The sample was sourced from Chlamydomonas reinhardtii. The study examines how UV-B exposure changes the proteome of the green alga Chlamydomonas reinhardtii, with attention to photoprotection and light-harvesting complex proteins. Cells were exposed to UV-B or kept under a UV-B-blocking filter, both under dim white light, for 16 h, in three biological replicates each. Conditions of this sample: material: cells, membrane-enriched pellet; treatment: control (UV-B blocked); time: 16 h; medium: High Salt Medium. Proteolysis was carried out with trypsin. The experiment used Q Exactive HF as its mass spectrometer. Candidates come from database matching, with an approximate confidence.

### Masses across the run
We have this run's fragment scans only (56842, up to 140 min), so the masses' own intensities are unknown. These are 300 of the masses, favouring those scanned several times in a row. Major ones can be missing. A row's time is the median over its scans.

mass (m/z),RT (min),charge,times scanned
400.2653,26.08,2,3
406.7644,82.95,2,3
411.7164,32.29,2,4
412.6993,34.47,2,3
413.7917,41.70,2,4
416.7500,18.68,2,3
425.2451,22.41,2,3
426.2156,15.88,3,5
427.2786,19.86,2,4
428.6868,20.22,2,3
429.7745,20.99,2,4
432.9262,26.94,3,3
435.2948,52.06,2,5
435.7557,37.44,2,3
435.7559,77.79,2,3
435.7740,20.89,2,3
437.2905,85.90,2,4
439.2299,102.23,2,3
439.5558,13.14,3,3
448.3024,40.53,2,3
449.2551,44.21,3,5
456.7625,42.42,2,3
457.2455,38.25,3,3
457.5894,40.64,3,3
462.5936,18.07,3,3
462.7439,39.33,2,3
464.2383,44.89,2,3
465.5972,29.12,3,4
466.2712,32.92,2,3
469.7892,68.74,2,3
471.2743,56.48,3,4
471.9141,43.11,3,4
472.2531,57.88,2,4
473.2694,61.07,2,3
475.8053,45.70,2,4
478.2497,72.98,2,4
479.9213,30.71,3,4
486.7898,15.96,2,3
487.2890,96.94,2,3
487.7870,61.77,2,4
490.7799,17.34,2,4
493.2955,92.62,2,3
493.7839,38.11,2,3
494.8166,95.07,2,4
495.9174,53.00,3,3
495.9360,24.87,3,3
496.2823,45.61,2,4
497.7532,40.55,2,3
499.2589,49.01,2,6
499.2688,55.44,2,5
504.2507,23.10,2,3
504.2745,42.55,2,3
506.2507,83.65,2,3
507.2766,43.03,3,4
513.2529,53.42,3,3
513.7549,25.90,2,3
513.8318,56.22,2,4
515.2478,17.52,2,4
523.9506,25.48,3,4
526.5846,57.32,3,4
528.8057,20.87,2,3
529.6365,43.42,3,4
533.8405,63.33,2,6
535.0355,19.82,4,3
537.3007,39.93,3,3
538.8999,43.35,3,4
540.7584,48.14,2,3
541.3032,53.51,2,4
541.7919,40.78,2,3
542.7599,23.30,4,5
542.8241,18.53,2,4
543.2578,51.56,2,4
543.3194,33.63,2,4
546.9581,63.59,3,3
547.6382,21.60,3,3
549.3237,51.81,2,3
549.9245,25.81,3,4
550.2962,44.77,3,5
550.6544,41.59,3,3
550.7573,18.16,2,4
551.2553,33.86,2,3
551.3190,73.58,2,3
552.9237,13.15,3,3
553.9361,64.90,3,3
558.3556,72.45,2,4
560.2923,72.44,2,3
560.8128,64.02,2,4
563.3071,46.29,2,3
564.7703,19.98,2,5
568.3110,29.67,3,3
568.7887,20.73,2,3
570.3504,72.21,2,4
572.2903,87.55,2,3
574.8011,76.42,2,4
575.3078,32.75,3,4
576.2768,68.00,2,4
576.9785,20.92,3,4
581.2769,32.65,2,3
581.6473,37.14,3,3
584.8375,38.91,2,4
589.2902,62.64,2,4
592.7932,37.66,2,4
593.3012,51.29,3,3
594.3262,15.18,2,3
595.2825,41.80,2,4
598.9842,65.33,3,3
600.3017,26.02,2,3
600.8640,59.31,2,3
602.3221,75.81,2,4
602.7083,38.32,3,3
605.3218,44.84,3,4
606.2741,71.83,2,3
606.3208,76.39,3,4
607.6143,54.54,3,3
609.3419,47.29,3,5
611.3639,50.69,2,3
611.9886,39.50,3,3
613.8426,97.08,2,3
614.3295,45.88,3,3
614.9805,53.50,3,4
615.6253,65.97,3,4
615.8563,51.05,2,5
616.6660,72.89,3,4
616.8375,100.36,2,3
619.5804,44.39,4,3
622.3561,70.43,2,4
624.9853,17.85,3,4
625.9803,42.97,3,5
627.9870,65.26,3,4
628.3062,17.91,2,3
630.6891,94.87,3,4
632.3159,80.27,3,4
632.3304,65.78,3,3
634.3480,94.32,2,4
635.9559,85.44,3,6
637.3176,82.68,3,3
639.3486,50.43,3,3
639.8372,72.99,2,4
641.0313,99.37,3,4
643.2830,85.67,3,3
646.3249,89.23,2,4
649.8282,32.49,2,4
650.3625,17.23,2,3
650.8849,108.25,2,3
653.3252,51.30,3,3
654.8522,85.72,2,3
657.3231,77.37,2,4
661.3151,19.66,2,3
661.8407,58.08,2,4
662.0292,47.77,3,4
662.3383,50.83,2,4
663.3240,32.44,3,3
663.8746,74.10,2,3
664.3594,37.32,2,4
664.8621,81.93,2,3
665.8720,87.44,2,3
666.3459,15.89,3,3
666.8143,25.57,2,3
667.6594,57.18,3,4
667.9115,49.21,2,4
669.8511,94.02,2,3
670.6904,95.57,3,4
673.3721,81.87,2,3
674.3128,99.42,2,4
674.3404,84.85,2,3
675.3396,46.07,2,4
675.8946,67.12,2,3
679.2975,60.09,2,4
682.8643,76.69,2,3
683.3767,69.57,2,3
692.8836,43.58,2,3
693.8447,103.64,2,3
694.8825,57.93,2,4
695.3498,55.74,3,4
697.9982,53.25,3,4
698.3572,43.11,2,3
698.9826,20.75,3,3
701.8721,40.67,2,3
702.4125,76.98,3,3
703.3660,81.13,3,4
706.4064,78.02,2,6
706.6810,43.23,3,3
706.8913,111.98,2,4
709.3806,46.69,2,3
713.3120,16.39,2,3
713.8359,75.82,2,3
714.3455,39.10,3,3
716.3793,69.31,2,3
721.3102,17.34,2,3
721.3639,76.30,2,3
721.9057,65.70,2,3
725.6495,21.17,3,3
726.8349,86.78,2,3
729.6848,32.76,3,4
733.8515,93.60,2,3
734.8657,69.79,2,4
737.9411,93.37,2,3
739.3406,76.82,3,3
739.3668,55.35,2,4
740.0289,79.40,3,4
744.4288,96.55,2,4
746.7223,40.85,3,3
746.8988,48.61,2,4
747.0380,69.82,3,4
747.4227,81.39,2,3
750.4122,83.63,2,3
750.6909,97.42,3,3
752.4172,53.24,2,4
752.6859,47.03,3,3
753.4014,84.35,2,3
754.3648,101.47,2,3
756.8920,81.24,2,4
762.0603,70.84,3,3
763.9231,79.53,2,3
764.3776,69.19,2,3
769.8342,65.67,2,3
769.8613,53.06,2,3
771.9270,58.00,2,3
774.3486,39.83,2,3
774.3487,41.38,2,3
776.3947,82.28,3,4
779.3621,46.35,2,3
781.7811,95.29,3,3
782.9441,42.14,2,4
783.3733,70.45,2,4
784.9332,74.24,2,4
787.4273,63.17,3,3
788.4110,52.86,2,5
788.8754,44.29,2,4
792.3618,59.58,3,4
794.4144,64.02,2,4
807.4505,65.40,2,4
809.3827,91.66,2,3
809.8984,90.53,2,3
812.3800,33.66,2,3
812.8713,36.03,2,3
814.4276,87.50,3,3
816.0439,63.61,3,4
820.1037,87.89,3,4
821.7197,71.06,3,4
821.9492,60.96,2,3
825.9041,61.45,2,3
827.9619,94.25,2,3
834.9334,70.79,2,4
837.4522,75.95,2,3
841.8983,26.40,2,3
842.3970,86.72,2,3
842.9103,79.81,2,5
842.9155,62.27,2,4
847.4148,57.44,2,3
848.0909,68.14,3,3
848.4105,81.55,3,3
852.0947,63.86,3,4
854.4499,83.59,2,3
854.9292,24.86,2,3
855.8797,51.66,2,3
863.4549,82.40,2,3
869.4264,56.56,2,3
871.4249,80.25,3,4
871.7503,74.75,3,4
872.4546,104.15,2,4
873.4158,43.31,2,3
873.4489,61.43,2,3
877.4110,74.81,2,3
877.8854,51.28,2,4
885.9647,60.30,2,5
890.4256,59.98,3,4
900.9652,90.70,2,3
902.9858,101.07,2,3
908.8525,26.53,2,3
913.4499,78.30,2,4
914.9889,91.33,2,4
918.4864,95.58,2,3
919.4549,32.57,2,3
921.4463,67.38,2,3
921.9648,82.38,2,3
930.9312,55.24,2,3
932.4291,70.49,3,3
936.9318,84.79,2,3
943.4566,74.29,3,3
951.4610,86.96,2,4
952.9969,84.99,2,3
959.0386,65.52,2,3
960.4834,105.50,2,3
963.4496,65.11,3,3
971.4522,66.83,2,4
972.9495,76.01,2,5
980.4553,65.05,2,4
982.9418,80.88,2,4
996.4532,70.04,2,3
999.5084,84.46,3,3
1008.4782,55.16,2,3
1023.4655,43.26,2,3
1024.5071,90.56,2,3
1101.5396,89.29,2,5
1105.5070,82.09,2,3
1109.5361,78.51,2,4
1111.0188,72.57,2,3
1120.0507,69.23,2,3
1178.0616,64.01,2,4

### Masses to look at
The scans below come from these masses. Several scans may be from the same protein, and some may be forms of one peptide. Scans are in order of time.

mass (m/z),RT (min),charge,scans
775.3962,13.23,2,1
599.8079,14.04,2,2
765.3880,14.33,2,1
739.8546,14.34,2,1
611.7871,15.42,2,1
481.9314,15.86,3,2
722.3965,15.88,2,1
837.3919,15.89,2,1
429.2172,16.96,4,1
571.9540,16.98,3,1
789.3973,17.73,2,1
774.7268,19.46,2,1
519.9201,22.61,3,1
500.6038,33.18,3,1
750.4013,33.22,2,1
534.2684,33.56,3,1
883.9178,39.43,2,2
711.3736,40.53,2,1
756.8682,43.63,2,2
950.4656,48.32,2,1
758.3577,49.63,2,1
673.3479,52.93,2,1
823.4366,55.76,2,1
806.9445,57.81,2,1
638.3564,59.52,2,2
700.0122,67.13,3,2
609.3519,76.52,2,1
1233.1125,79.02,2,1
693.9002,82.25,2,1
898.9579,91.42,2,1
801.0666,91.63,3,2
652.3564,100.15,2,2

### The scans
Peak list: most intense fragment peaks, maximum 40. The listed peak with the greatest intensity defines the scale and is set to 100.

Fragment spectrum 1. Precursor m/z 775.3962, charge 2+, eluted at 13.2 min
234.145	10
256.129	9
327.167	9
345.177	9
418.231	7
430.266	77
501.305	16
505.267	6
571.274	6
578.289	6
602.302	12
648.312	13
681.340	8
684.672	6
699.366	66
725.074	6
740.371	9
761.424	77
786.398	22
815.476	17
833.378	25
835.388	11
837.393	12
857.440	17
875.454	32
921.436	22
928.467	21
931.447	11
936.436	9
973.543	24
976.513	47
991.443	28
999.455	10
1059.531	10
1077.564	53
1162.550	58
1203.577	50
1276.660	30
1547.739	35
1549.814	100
Assignments: y2 +SK = 234.145, y4 +PV = 430.266, y5 +A = 501.305, y7 +PY = 761.424, y8 +N = 875.454, y9 +T = 976.513, y10 +T = 1077.564, y12 +AQ = 1276.660, b4 = 345.177, b3-H2O = 256.129, b4-H2O = 327.167
Best hit: TATAQTTNPYAPVSK
How sure: almost certain
Source protein: Uncharacterized protein (CHLRE_17g705000v5, A8IPQ9)

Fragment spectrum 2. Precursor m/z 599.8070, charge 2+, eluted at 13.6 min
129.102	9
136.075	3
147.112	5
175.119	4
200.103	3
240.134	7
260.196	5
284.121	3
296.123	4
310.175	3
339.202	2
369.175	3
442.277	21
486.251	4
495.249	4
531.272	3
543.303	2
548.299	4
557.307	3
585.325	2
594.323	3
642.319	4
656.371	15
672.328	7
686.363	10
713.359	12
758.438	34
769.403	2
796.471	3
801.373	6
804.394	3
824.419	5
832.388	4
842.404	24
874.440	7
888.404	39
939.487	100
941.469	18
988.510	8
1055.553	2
Assignments: y1 +K = 147.112, y2 +Y = 310.175, y5 +NFA = 642.319, y6 +A = 713.359, y7 +E = 842.404, y8 +V = 941.469, b4 = 486.251, y1-H2O = 129.102, b2-H2O = 240.134, b3-H2O = 339.202, b7-NH3 = 801.373, Y immonium = 136.075
Best hit: EKVEANFAYK
How sure: almost certain
Source protein: ATP synthase epsilon chain, chloroplastic (atpE, P07891)

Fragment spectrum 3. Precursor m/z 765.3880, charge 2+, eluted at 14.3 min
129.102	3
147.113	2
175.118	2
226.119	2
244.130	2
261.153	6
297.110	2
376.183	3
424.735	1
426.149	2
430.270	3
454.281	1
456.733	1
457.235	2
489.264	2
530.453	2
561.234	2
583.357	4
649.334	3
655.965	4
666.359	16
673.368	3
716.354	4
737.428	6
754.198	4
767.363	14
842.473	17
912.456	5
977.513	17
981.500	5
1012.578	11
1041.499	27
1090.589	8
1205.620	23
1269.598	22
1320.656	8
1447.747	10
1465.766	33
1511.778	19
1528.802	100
Assignments: y1 +K = 147.113, y2 +N = 261.153, y3 +D = 376.183, y4 +I = 489.264, b4 = 454.281, b6 +PD = 666.359, b8 +VM(+15.99) = 912.456, b8 2+ = 456.733, b9 +E = 1041.499, b11 +ID = 1269.598, y1-H2O = 129.102, y2-NH3 = 244.130, b6-NH3 = 649.334, b10-CH4SO = 1090.589, b11-CH4SO = 1205.620
Best hit: RPLSPDVM(+15.99)EIDNK
How sure: almost certain
Source protein: Uncharacterized protein (CHLRE_01g020350v5, A8HPU2)

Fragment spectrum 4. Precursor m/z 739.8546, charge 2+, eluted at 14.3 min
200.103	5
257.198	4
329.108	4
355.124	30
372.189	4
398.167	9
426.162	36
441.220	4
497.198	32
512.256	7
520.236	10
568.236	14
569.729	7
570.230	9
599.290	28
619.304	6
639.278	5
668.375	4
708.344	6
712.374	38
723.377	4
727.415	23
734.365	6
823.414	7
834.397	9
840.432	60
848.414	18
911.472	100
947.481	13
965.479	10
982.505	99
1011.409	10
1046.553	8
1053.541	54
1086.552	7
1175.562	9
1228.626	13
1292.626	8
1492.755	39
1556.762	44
Assignments: y3 +HER = 441.220, y4 +A = 512.256, y5 +S = 599.290, y6 +L = 712.374, y7 +Q = 840.432, y8 +A = 911.472, y9 +A = 982.505, y10 +A = 1053.541, b3 +(-17.03)-QQD = 355.124, b4 +A = 426.162, b5 +A = 497.198, b6 +A = 568.236, b7 +A = 639.278, y7-NH3 = 823.414, y9-NH3 = 965.479, a4 = 398.167, int AQ = 200.103
Best hit: (-17.03)-QQDAAAAQLSAHER
How sure: almost certain
Source protein: Uncharacterized protein (CHLRE_08g370601v5, A0A2K3DH93)

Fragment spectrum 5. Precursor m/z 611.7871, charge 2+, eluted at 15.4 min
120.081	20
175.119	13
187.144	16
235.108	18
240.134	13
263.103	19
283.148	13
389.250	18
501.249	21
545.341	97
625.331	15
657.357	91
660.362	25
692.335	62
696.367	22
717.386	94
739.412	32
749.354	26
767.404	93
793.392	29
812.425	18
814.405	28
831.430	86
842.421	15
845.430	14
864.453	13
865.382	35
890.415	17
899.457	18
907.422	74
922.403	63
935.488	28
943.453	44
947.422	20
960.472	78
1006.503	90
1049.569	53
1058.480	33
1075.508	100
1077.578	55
Assignments: y1 +R = 175.119, y3 +IT = 389.250, y5 +GV = 545.341, y6 +D = 660.362, y7 +G = 717.386, y8 +N = 831.430, y9 +E = 960.472, y10 +D = 1075.508, b2 +FD = 263.103, y8-NH3 = 814.405, y9-NH3 = 943.453, y10-NH3 = 1058.480, a2 = 235.108, F immonium = 120.081
Best hit: FDENGDGVITR
How sure: almost certain
Source protein: Uncharacterized protein (CHLRE_17g705000v5, A8IPQ9)

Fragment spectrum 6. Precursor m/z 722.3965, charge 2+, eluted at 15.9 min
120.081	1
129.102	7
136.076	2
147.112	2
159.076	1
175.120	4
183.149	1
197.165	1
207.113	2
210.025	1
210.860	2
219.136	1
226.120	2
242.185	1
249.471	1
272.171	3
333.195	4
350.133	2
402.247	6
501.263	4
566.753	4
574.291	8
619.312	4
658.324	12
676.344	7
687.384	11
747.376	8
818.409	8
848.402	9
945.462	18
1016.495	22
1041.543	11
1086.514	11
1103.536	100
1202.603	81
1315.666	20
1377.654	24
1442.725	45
Assignments: y1 +R = 175.120, y3 +VQ = 402.247, y5 +GD = 574.291, y6 +I = 687.384, y8 +EE = 945.462, y9 +A = 1016.495, y10 +S = 1103.536, y11 +V = 1202.603, y12 +L = 1315.666, b2 +KL = 242.185, y10-NH3 = 1086.514, int SA = 159.076
Best hit: KLVSAEEIGDVQR
How sure: almost certain
Source protein: Uncharacterized protein (CHLRE_17g705000v5, A8IPQ9)

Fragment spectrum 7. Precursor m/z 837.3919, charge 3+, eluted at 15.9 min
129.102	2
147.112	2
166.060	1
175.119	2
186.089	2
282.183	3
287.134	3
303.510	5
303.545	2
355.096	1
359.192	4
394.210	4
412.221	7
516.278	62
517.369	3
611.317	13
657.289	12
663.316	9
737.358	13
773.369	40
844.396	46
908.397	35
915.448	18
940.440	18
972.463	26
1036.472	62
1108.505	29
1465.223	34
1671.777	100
Assignments: y1 +K = 147.112, y6 = 516.278, y7 +M(+15.99) = 663.316, y12 = 1036.472, b4 = 359.192, y1-H2O = 129.102, y11-CH4SO = 915.448, b5-H2O = 412.221, b8-H2O = 611.317, b11-H2O = 940.440, int GTAG = 287.134
Best hit: SLGTAGAAAEEAGTSGAAGAASSM(+15.99)PGGSAK selected as M+1
How sure: about even
Source protein: Small-subunit processome Utp12 domain-containing protein (CHLRE_12g538500v5, A0A2K3D5C1), if the peptide is right

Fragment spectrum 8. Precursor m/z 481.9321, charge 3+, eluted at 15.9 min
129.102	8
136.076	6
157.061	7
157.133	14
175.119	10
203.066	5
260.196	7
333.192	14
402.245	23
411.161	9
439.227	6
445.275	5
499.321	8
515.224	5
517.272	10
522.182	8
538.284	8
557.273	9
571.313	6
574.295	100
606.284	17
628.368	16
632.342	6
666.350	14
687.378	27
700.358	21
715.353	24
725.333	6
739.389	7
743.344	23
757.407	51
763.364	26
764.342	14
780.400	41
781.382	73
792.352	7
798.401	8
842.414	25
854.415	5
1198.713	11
Same neutral mass as scan 6, at another charge and at about the same time. The peaks in common include scan 6's y1, y3, y5 and y6.
Assignments: y1 +R = 175.119, y3 +VQ = 402.245, y4 +D = 517.272, y5 +G = 574.295, y6 +I = 687.378, b5 = 499.321, b6 +E = 628.368, b7 +E = 757.407, b11 2+ = 571.313, y5-NH3 = 557.273
Best hit: KLVSAEEIGDVQR
How sure: almost certain
Source protein: Uncharacterized protein (CHLRE_17g705000v5, A8IPQ9)

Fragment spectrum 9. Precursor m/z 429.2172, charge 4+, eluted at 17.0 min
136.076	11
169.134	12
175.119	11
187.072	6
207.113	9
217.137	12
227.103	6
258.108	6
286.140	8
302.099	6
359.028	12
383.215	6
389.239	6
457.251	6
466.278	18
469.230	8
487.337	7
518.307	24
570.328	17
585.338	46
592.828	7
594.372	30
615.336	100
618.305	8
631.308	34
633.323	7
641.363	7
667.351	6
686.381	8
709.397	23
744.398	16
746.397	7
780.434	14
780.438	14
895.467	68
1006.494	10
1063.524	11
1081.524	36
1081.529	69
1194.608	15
Assignments: y1 +R = 175.119, y3 +YK = 466.278, y4 +K = 594.372, y5 +D = 709.397, y6 +A = 780.438, y7 +D = 895.467, y9 +GE = 1081.529, y10 +L = 1194.608, b6 = 633.323, y8-H2O = 1006.494, y9-H2O = 1063.524, a2 = 207.113, int DA = 187.072, int VDA = 286.140, int GED = 302.099, Y immonium = 136.076
Best hit: AYVDALGEDADKYKR
How sure: almost certain
Source protein: Uncharacterized protein (CHLRE_13g562850v5, A8HR79)

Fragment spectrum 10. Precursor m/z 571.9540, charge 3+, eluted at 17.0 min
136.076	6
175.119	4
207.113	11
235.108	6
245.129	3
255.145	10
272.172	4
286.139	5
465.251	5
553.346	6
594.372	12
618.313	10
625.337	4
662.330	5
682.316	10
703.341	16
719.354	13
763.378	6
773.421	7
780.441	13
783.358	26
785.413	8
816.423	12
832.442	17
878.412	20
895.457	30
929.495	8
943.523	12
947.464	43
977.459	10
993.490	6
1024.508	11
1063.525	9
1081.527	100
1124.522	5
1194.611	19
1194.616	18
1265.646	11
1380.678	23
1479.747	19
The same neutral mass as scan 9, in a different charge state and at about the same time. Recurring here: that scan's y1, y4, y6, y7, y9 and y10.
Assignments: y1 +R = 175.119, y4 +KYK = 594.372, y6 +AD = 780.441, y7 +D = 895.457, y8 +E = 1024.508, y9 +G = 1081.527, y10 +L = 1194.611, y11 +A = 1265.646, y12 +D = 1380.678, y13 +V = 1479.747, b2 +AY = 235.108, y9-H2O = 1063.525, a2 = 207.113, int VDA = 286.139, Y immonium = 136.076
Best hit: AYVDALGEDADKYKR
How sure: almost certain
Source protein: Uncharacterized protein (CHLRE_13g562850v5, A8HR79)

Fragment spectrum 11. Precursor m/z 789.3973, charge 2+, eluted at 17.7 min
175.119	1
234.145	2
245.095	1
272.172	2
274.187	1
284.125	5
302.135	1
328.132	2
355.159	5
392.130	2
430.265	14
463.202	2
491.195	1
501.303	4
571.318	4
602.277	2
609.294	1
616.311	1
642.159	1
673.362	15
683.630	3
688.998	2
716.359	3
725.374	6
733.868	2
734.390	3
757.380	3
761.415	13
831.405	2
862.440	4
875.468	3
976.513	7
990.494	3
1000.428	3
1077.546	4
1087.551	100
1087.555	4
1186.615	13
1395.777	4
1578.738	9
Relative to scan 1, this peptide measures about 28.00 Da heavier. Shared peaks include that scan's y2, y4, y5, y7, y8, y9 and y10.
Assignments: y2 +SK = 234.145, y4 +PV = 430.265, y5 +A = 501.303, y7 +PY = 761.415, y8 +N = 875.468, y9 +T = 976.513, y10 +T = 1077.546, b3 +(+27.99)-TAT = 302.135, b6 +AQT = 602.277, y14-NH3 2+ = 716.359, b3-H2O = 284.125, b4-H2O = 355.159
Best hit: (+27.99)-TATAQTTNPYAPVSK
How sure: highly likely
Source protein: Uncharacterized protein (CHLRE_17g705000v5, A8IPQ9)

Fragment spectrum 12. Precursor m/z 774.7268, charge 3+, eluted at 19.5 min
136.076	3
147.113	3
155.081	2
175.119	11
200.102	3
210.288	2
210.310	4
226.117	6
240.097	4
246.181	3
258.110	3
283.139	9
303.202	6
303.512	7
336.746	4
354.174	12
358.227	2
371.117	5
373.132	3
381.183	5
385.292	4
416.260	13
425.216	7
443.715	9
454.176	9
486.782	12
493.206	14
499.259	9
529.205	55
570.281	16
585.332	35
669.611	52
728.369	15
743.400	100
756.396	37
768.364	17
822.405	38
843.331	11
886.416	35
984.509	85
Assignments: y1 +K = 147.113, y6 = 585.332, y8 +GT = 743.400, b6 = 499.259, b7 +A = 570.281, b9-H2O = 768.364, int AGA = 200.102, int APG = 226.117, int PGAG = 283.139, int QAPG = 354.174
Best hit: GAGEALASEQAPGAGAAAVGTPAAAQK
How sure: about even
Source protein: Uncharacterized protein (CHLRE_08g370601v5, A0A2K3DH93), if the peptide is right

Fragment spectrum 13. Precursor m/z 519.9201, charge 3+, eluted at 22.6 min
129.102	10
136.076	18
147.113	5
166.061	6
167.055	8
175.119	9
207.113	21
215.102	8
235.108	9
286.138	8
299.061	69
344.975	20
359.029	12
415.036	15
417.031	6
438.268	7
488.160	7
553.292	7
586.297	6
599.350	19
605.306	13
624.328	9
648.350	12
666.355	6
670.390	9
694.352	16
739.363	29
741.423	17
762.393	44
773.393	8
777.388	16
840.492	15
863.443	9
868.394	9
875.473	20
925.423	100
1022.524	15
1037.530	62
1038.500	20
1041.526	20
Relative to scan 9, this peptide measures about 156.10 Da lighter. Shifted by that mass: that scan's y4 to 438.268 (y3 here), y5 to 553.292 (y4 here), y6 to 624.328 (y5 here), y7 to 739.363 (y6 here), y9 to 925.423 (y8 here).
Assignments: y1 +K = 147.113, y3 +KY = 438.268, y4 +D = 553.292, y5 +A = 624.328, y6 +D = 739.363, y7 +E = 868.394, y8 +G = 925.423, y9 +L = 1038.500, b2 +AY = 235.108, y1-H2O = 129.102, a2 = 207.113, int VDA = 286.138, Y immonium = 136.076
Best hit: AYVDALGEDADKYK
How sure: almost certain
Source protein: Uncharacterized protein (CHLRE_13g562850v5, A8HR79)

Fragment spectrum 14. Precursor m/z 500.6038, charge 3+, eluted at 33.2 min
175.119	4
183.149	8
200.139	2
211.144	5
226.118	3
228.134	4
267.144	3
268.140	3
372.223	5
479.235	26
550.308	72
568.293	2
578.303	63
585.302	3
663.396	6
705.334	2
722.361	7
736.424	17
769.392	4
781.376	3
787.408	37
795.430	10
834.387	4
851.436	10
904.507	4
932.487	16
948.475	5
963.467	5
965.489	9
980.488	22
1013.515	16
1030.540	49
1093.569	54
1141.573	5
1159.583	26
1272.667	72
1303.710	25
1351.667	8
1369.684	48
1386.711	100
Assignments: y1 +R = 175.119, y6 = 787.408, y8 +SR = 1030.540, y9 +E = 1159.583, y10 +L = 1272.667, y11 +N = 1386.711, b2 +IN = 228.134, y6-H2O = 769.392, y8-NH3 = 1013.515, y9-H2O = 1141.573, y11-NH3 = 1369.684, a2 = 200.139
Best hit: INLESRPWISER
How sure: almost certain
Source protein: 30S ribosomal protein 3, chloroplastic (CHLRE_02g083950v5, A8I8A3)

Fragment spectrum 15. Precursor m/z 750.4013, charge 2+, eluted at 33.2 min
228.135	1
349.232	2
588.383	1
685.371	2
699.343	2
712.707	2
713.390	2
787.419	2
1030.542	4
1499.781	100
Same neutral mass as scan 14, at another charge and at about the same time. The peaks in common include that scan's b2, y6 and y8.
Assignments: y6 = 787.419, y8 +SR = 1030.542, b2 +IN = 228.135, b6 = 713.390
Best hit: INLESRPWISER
How sure: highly likely
Source protein: 30S ribosomal protein 3, chloroplastic (CHLRE_02g083950v5, A8I8A3)

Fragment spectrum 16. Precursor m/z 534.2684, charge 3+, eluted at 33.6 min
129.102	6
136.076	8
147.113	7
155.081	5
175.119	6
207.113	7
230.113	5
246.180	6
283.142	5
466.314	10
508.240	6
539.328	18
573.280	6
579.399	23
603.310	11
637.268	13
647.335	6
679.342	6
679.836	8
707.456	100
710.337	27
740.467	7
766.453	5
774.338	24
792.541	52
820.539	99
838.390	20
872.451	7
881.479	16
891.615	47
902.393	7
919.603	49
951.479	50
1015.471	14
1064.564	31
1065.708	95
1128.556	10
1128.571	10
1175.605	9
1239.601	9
Assignments: y1 +R = 175.119, y3 +WM(+15.99) = 508.240, y4 +E = 637.268, y5 +H = 774.338, y6 +Q = 902.393, y7 +L = 1015.471, y8 +I = 1128.556, y10 2+ +TQ = 679.342, y4-CH4SO = 573.280, y5-CH4SO = 710.337, y6-CH4SO = 838.390, y7-CH4SO = 951.479, y8-CH4SO = 1064.564, y9-NH3 = 1239.601, y10-CH4SO 2+ = 647.335, b2-H2O = 155.081
Best hit: ATATQILQHEWM(+15.99)R
How sure: highly likely
Source protein: Uncharacterized protein (CHLRE_17g705000v5, A8IPQ9)
Probable second peptide in the scan: RPLVLQLVK (2+), giving y1 = 147.113, y2 = 246.180, b4 = 466.314, b5 = 579.399, b6 = 707.456, b7 = 820.539, b8 = 919.603

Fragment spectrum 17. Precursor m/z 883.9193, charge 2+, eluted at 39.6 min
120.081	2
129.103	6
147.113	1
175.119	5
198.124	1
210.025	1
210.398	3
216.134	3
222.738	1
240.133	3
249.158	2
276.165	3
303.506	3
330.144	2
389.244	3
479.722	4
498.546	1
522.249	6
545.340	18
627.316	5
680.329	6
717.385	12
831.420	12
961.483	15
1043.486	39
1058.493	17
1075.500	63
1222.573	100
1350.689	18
Compared with scan 5, the neutral mass is about 544.26 Da heavier. The peaks in common include scan 5's y1, y3, y5, y7, y8 and y10.
Assignments: y1 +R = 175.119, y2 +T = 276.165, y3 +I = 389.244, y5 +GV = 545.340, y7 +GD = 717.385, y8 +N = 831.420, y10 +DE = 1075.500, y11 +F = 1222.573, y12 +K = 1350.689, b3 +(-17.03)-QAF = 330.144, y10-NH3 = 1058.493, int SK-H2O = 198.124, int SK = 216.134, F immonium = 120.081
Best hit: (-17.03)-QAFSKFDENGDGVITR
How sure: almost certain
Source protein: Uncharacterized protein (CHLRE_17g705000v5, A8IPQ9)

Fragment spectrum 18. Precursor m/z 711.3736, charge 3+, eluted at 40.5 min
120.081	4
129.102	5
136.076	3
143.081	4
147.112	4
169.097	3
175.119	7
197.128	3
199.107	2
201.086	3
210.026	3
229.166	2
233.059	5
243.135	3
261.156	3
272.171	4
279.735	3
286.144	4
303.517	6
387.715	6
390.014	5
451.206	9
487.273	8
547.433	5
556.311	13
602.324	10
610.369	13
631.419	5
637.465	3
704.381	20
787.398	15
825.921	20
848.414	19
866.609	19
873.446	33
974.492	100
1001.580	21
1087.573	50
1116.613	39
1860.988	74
Assignments: y1 +R = 175.119, y6 = 602.324, y9 +AEA = 873.446, y10 +T = 974.492, y11 +I = 1087.573, y20 = 1860.988, b2 +AA = 143.081, int AE = 201.086
Best hit: AAEPLAGGGAHLITAEAAAGVER
How sure: highly likely
Source protein: Uncharacterized protein (CHLRE_08g370601v5, A0A2K3DH93)

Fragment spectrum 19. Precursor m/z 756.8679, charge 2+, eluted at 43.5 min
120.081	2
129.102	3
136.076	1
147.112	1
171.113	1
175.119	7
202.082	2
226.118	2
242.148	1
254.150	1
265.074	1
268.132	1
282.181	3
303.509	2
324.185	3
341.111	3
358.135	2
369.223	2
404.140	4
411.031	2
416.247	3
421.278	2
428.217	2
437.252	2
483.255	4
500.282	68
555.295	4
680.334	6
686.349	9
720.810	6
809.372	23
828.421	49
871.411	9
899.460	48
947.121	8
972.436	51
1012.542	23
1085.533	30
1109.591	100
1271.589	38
Assignments: y1 +R = 175.119, y3 +YV = 437.252, y5 +QD = 680.334, y6 +E = 809.372, y7 +Y = 972.436, y8 +L = 1085.533, y10 +GE = 1271.589, b3 +AGL = 242.148, b5 +GE = 428.217, b7-H2O = 686.349, Y immonium = 136.076
Best hit: AGLGELYEQDYVR
How sure: almost certain
Source protein: Uncharacterized protein (CHLRE_08g370601v5, A0A2K3DH93)

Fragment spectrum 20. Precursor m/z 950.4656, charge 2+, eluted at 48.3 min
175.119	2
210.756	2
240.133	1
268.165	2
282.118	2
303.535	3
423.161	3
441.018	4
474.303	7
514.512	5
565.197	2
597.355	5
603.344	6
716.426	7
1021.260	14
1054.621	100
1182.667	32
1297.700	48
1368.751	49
Assignments: y1 +R = 175.119, y4 +VLS = 474.303, y5 +E = 603.344, y6 +L = 716.426, y9 +PIQ = 1054.621, y10 +Q = 1182.667, y11 +D = 1297.700, y12 +A = 1368.751
Best hit: ENGC(+57.02)AADQPIQLEVLSR
How sure: almost certain
Source protein: Uncharacterized protein (CHLRE_17g705000v5, A8IPQ9)

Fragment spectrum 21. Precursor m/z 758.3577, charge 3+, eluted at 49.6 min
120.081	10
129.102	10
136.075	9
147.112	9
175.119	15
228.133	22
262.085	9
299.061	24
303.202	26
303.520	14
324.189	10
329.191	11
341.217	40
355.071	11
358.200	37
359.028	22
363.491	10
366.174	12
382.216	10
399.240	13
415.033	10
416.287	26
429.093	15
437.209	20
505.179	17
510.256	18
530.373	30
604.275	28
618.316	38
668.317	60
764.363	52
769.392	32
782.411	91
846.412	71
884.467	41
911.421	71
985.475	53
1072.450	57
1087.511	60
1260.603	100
Assignments: -
Best hit: no reliable match

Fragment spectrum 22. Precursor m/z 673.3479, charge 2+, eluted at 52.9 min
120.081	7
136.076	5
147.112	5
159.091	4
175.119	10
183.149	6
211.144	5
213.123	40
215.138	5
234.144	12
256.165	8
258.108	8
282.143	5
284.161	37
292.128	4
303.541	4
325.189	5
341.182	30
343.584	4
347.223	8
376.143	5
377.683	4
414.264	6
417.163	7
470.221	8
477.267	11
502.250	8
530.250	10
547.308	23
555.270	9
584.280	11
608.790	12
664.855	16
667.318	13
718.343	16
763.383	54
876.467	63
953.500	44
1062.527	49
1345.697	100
Assignments: y1 +K = 147.112, y2 +S = 234.144, y5 +AEL = 547.308, y7 +SE = 763.383, y8 +L = 876.467, y10 +GE = 1062.527, b2 +(+27.99)-LA = 213.123, b3 +A = 284.161, b4 +G = 341.182, b5 +E = 470.221, a3 = 256.165, int AGE = 258.108, int SEAE = 417.163
Best hit: (+27.99)-LAAGELSEAELSK
How sure: highly likely
Source protein: 30S ribosomal protein 3, chloroplastic (CHLRE_02g083950v5, A8I8A3)

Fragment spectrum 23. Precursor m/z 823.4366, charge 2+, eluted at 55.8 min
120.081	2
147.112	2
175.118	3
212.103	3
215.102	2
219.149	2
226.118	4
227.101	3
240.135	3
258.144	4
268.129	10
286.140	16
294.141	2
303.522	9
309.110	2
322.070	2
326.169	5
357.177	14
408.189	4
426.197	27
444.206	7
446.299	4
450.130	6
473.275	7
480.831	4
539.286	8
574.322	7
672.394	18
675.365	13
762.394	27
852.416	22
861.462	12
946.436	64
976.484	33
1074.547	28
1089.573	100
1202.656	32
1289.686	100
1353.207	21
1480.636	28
Assignments: y1 +R = 175.118, y13 = 1202.656, y14 +S = 1289.686, b4 = 357.177, b5 +S = 444.206, b5-H2O = 426.197, int PST-H2O = 268.129, int PST = 286.140
Best hit: APSTSGGTTAALARAASR
How sure: about even
Source protein: B9 domain-containing protein 2 (CHLRE_10g459550v5, A0A2K3DBT1), if the peptide is right

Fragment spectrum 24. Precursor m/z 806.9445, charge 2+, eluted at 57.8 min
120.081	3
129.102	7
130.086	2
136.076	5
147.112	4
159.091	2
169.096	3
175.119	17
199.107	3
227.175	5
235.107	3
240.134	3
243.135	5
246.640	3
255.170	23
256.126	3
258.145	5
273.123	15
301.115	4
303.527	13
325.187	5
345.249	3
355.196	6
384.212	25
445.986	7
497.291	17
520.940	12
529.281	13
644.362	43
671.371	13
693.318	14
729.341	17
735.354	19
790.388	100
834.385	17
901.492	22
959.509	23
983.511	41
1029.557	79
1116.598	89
Assignments: y1 +K = 147.112, y6 = 644.362, y8 +KE = 901.492, y10 +GA = 1029.557, y11 +S = 1116.598, b2 +(+27.99)-LL = 255.170, b3 +E = 384.212, b4 +L = 497.291, y1-H2O = 129.102, y1-NH3 = 130.086, y2-H2O = 258.145, a2 = 227.175, int LE = 243.135, int KEP = 355.196
Best hit: (+27.99)-LLELSGAKEPSALEK
How sure: highly likely
Source protein: Uncharacterized protein (CHLRE_13g562850v5, A8HR79)

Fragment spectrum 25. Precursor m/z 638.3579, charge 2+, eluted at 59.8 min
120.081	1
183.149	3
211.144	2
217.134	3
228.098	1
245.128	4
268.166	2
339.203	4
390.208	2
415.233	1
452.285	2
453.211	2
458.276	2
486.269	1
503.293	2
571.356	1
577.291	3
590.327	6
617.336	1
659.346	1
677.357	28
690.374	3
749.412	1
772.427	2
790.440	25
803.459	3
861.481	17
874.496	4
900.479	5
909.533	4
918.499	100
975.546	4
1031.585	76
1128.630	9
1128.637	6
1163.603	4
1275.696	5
Assignments: y3 +TNR = 390.208, y4 +I = 503.293, y5 +S = 590.327, y6 +S = 677.357, y7 +L = 790.440, y8 +A = 861.481, y9 +G = 918.499, y10 +L = 1031.585, y11 +P = 1128.637, b2 +FP = 245.128, b4 +LG = 415.233, b5 +A = 486.269, y6-H2O = 659.346, y7-H2O = 772.427, a2 = 217.134, a5 = 458.276, precursor = 1275.696, int PL-CO = 183.149, int PL = 211.144, int PLG = 268.166, int PLGA = 339.203, int PLGAL = 452.285, F immonium = 120.081
Best hit: FPLGALSSITNR
How sure: almost certain
Source protein: Uncharacterized protein (CHLRE_01g020350v5, A8HPU2)

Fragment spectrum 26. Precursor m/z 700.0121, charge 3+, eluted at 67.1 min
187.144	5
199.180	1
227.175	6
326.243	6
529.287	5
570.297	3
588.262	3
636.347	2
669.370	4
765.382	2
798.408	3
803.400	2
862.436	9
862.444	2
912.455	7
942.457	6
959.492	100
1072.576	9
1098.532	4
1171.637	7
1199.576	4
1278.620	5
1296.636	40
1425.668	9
Assignments: y4 = 570.297, y5 +V = 669.370, y6 +E = 798.408, y7 +N = 912.455, y8 +W = 1098.532, y9 +T = 1199.576, y10 +P = 1296.636, y11 +E = 1425.668, y16 2+ = 942.457, y10-H2O = 1278.620, a2 = 187.144
Best hit: TITDGGKEPTWNEVFTFR
How sure: almost certain
Source protein: Uncharacterized protein (CHLRE_17g705000v5, A8IPQ9)
Probable second peptide in the scan: LLVIPPELGYGAR (2+), giving b2 = 227.175, b3 = 326.243, y6 = 636.347, y7 = 765.382, y8 = 862.436, y9 = 959.492, y10 = 1072.576, y11 = 1171.637

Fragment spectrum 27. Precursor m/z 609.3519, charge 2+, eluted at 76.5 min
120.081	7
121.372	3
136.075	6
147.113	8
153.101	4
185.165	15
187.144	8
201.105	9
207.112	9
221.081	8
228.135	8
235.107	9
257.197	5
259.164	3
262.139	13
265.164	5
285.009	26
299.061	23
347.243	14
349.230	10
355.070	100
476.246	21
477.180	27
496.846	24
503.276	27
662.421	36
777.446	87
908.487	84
Assignments: y1 +K = 147.113, y6 = 662.421, y7 +D = 777.446, y8 +M = 908.487, y9 2+ +P = 503.276, a2 = 185.165, F immonium = 120.081
Best hit: IVPMDAALFLK
How sure: almost certain
Source protein: Small-subunit processome Utp12 domain-containing protein (CHLRE_12g538500v5, A0A2K3D5C1)

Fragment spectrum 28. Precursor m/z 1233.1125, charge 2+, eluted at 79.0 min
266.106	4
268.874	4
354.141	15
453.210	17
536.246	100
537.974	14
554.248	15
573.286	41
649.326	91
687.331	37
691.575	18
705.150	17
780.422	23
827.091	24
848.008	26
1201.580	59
Assignments: y5 = 573.286, y6 +N = 687.331, y11 = 1201.580, b3 +(-17.03)-QNQ = 354.141, b4 +V = 453.210, b5 +T = 554.248, b7 +IL = 780.422, b5-H2O = 536.246, b6-H2O = 649.326
Best hit: (-17.03)-QNQVTILANEAVSAENINPEEAK
How sure: highly likely
Source protein: ATP synthase epsilon chain, chloroplastic (atpE, P07891)

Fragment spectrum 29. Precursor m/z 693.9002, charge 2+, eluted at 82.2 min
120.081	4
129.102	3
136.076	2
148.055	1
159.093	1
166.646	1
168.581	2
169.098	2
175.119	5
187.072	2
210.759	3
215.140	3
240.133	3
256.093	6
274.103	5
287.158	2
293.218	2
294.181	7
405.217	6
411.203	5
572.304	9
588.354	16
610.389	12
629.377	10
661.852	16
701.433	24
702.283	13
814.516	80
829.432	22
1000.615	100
Assignments: y1 +R = 175.119, y5 = 588.354, y6 +L = 701.433, y7 +L = 814.516, y9 +SV = 1000.615, b2 +AD = 187.072, b3 +S = 274.103, b3-H2O = 256.093, int LT = 215.140
Best hit: ADSLSVLLTQAIR
How sure: almost certain
Source protein: Small-subunit processome Utp12 domain-containing protein (CHLRE_12g538500v5, A0A2K3D5C1)

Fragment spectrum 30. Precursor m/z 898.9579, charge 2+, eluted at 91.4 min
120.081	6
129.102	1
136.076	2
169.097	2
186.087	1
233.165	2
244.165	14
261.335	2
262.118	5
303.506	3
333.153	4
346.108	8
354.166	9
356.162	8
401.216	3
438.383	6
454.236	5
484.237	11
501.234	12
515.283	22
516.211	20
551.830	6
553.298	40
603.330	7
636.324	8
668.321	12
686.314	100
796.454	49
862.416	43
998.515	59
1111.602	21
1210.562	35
Assignments: y2 +PK = 244.165, y5 +GVD = 515.283, y8 +PAL = 796.454, y10 +SD = 998.515, y11 +L = 1111.602, b3 +(-17.03)-QEL = 354.166, b4 +F = 501.234, b6 +NA = 686.314, y1-H2O = 129.102, int PA = 169.097, int NA = 186.087, int FN = 262.118, int PALGVD = 553.298, F immonium = 120.081
Best hit: (-17.03)-QELFNALSDPALGVDPK
How sure: highly likely
Source protein: Uncharacterized protein (CHLRE_17g705000v5, A8IPQ9)

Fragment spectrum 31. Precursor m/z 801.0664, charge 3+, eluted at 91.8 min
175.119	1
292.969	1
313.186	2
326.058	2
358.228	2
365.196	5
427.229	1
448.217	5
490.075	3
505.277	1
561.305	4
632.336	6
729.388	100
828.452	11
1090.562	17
Assignments: y1 +R = 175.119, y4 +ASD = 448.217, y5 +L = 561.305, y6 +A = 632.336, y7 +P = 729.388, y7 2+ = 365.196, y8 +V = 828.452, y10 +DF = 1090.562, b4 = 313.186
Best hit: VAAAVGDLEGAELDDFVPALASDR
How sure: highly likely
Source protein: 30S ribosomal protein 3, chloroplastic (CHLRE_02g083950v5, A8I8A3)

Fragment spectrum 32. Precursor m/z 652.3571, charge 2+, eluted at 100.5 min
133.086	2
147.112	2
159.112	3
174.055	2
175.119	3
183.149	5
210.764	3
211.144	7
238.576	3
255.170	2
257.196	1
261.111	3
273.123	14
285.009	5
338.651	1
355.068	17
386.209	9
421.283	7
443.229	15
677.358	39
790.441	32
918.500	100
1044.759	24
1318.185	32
Against scan 25, the neutral mass is about 28.00 Da heavier. The peaks in common include scan 25's y6, y7 and y9. Shifted by that mass: scan 25's b2 to 273.123, b4 to 443.229.
Assignments: y1 +R = 175.119, y6 = 677.358, y7 +L = 790.441, y9 +GA = 918.500, b2 +(+27.99)-FP = 273.123, b3 +L = 386.209, b4 +G = 443.229, int PL-CO = 183.149, int PL = 211.144
Best hit: (+27.99)-FPLGALSSITNR
How sure: highly likely
Source protein: Uncharacterized protein (CHLRE_01g020350v5, A8HPU2)

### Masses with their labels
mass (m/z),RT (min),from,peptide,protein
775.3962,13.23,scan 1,TATAQTTNPYAPVSK,Uncharacterized protein (A8IPQ9)
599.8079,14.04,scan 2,EKVEANFAYK,atpE
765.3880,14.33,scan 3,RPLSPDVM(+15.99)EIDNK,Uncharacterized protein (A8HPU2)
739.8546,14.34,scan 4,(-17.03)-QQDAAAAQLSAHER,Uncharacterized protein (A0A2K3DH93)
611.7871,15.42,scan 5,FDENGDGVITR,Uncharacterized protein (A8IPQ9)
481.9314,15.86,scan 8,KLVSAEEIGDVQR,Uncharacterized protein (A8IPQ9)
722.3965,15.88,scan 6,KLVSAEEIGDVQR,Uncharacterized protein (A8IPQ9)
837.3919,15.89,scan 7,SLGTAGAAAEEAGTSGAAGAASSM(+15.99)PGGSAK selected as M+1 (uncertain),"Small-subunit processome Utp12 domain-containing protein (A0A2K3D5C1), if the peptide is right"
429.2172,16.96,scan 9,AYVDALGEDADKYKR,Uncharacterized protein (A8HR79)
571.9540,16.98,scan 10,AYVDALGEDADKYKR,Uncharacterized protein (A8HR79)
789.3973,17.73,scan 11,(+27.99)-TATAQTTNPYAPVSK,Uncharacterized protein (A8IPQ9)
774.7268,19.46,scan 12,GAGEALASEQAPGAGAAAVGTPAAAQK (uncertain),"Uncharacterized protein (A0A2K3DH93), if the peptide is right"
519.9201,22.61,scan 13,AYVDALGEDADKYK,Uncharacterized protein (A8HR79)
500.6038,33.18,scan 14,INLESRPWISER,"30S ribosomal protein 3, chloroplastic (A8I8A3)"
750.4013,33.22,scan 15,INLESRPWISER,"30S ribosomal protein 3, chloroplastic (A8I8A3)"
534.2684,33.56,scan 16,ATATQILQHEWM(+15.99)R,Uncharacterized protein (A8IPQ9)
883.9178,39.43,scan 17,(-17.03)-QAFSKFDENGDGVITR,Uncharacterized protein (A8IPQ9)
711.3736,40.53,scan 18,AAEPLAGGGAHLITAEAAAGVER,Uncharacterized protein (A0A2K3DH93)
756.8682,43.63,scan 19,AGLGELYEQDYVR,Uncharacterized protein (A0A2K3DH93)
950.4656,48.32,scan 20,ENGC(+57.02)AADQPIQLEVLSR,Uncharacterized protein (A8IPQ9)
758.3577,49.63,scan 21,unlabelled,-
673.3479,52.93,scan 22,(+27.99)-LAAGELSEAELSK,"30S ribosomal protein 3, chloroplastic (A8I8A3)"
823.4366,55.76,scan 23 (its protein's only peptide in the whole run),APSTSGGTTAALARAASR (only a guess),"B9 domain-containing protein 2 (A0A2K3DBT1), if the peptide is right (rests on one peptide)"
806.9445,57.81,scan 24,(+27.99)-LLELSGAKEPSALEK,Uncharacterized protein (A8HR79)
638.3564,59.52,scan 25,FPLGALSSITNR,Uncharacterized protein (A8HPU2)
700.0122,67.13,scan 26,TITDGGKEPTWNEVFTFR,Uncharacterized protein (A8IPQ9)
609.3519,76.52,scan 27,IVPMDAALFLK,Small-subunit processome Utp12 domain-containing protein (A0A2K3D5C1)
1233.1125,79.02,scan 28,(-17.03)-QNQVTILANEAVSAENINPEEAK,atpE
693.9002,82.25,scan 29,ADSLSVLLTQAIR,Small-subunit processome Utp12 domain-containing protein (A0A2K3D5C1)
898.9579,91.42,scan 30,(-17.03)-QELFNALSDPALGVDPK,Uncharacterized protein (A8IPQ9)
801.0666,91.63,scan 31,VAAAVGDLEGAELDDFVPALASDR,"30S ribosomal protein 3, chloroplastic (A8I8A3)"
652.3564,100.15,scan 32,(+27.99)-FPLGALSSITNR,Uncharacterized protein (A8HPU2)

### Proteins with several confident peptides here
- Scans 1, 5, 6, 8, 11, 16, 17, 20, 26 and 30: 8 peptides of Uncharacterized protein (CHLRE_17g705000v5, A8IPQ9). These scans cover residues 50-67, 136-150, 206-218, 418-447 and 552-584 of its 613 residues.
- Scans 2 and 28: 2 peptides of ATP synthase epsilon chain, chloroplastic (atpE, P07891). These scans cover residues 77-99 and 117-126 of its 141 residues.
- Scans 3, 25 and 32: 2 peptides of Uncharacterized protein (CHLRE_01g020350v5, A8HPU2). These scans cover residues 73-85 and 91-102 of its 203 residues.
- Scans 4, 18 and 19: 3 peptides of Uncharacterized protein (CHLRE_08g370601v5, A0A2K3DH93). These scans cover residues 232-254, 518-531 and 634-646 of its 858 residues. Scan 12 may belong here too.
- Scans 9, 10, 13 and 24: 3 peptides of Uncharacterized protein (CHLRE_13g562850v5, A8HR79). These scans cover residues 116-130 and 185-199 of its 266 residues.
- Scans 14, 15, 22 and 31: 3 peptides of 30S ribosomal protein 3, chloroplastic (CHLRE_02g083950v5, A8I8A3). These scans cover residues 114-150 and 247-258 of its 298 residues.
- Scans 27 and 29: 2 peptides of Small-subunit processome Utp12 domain-containing protein (CHLRE_12g538500v5, A0A2K3D5C1). These scans cover residues 518-530 and 556-566 of its 724 residues. Scan 7 may belong here too.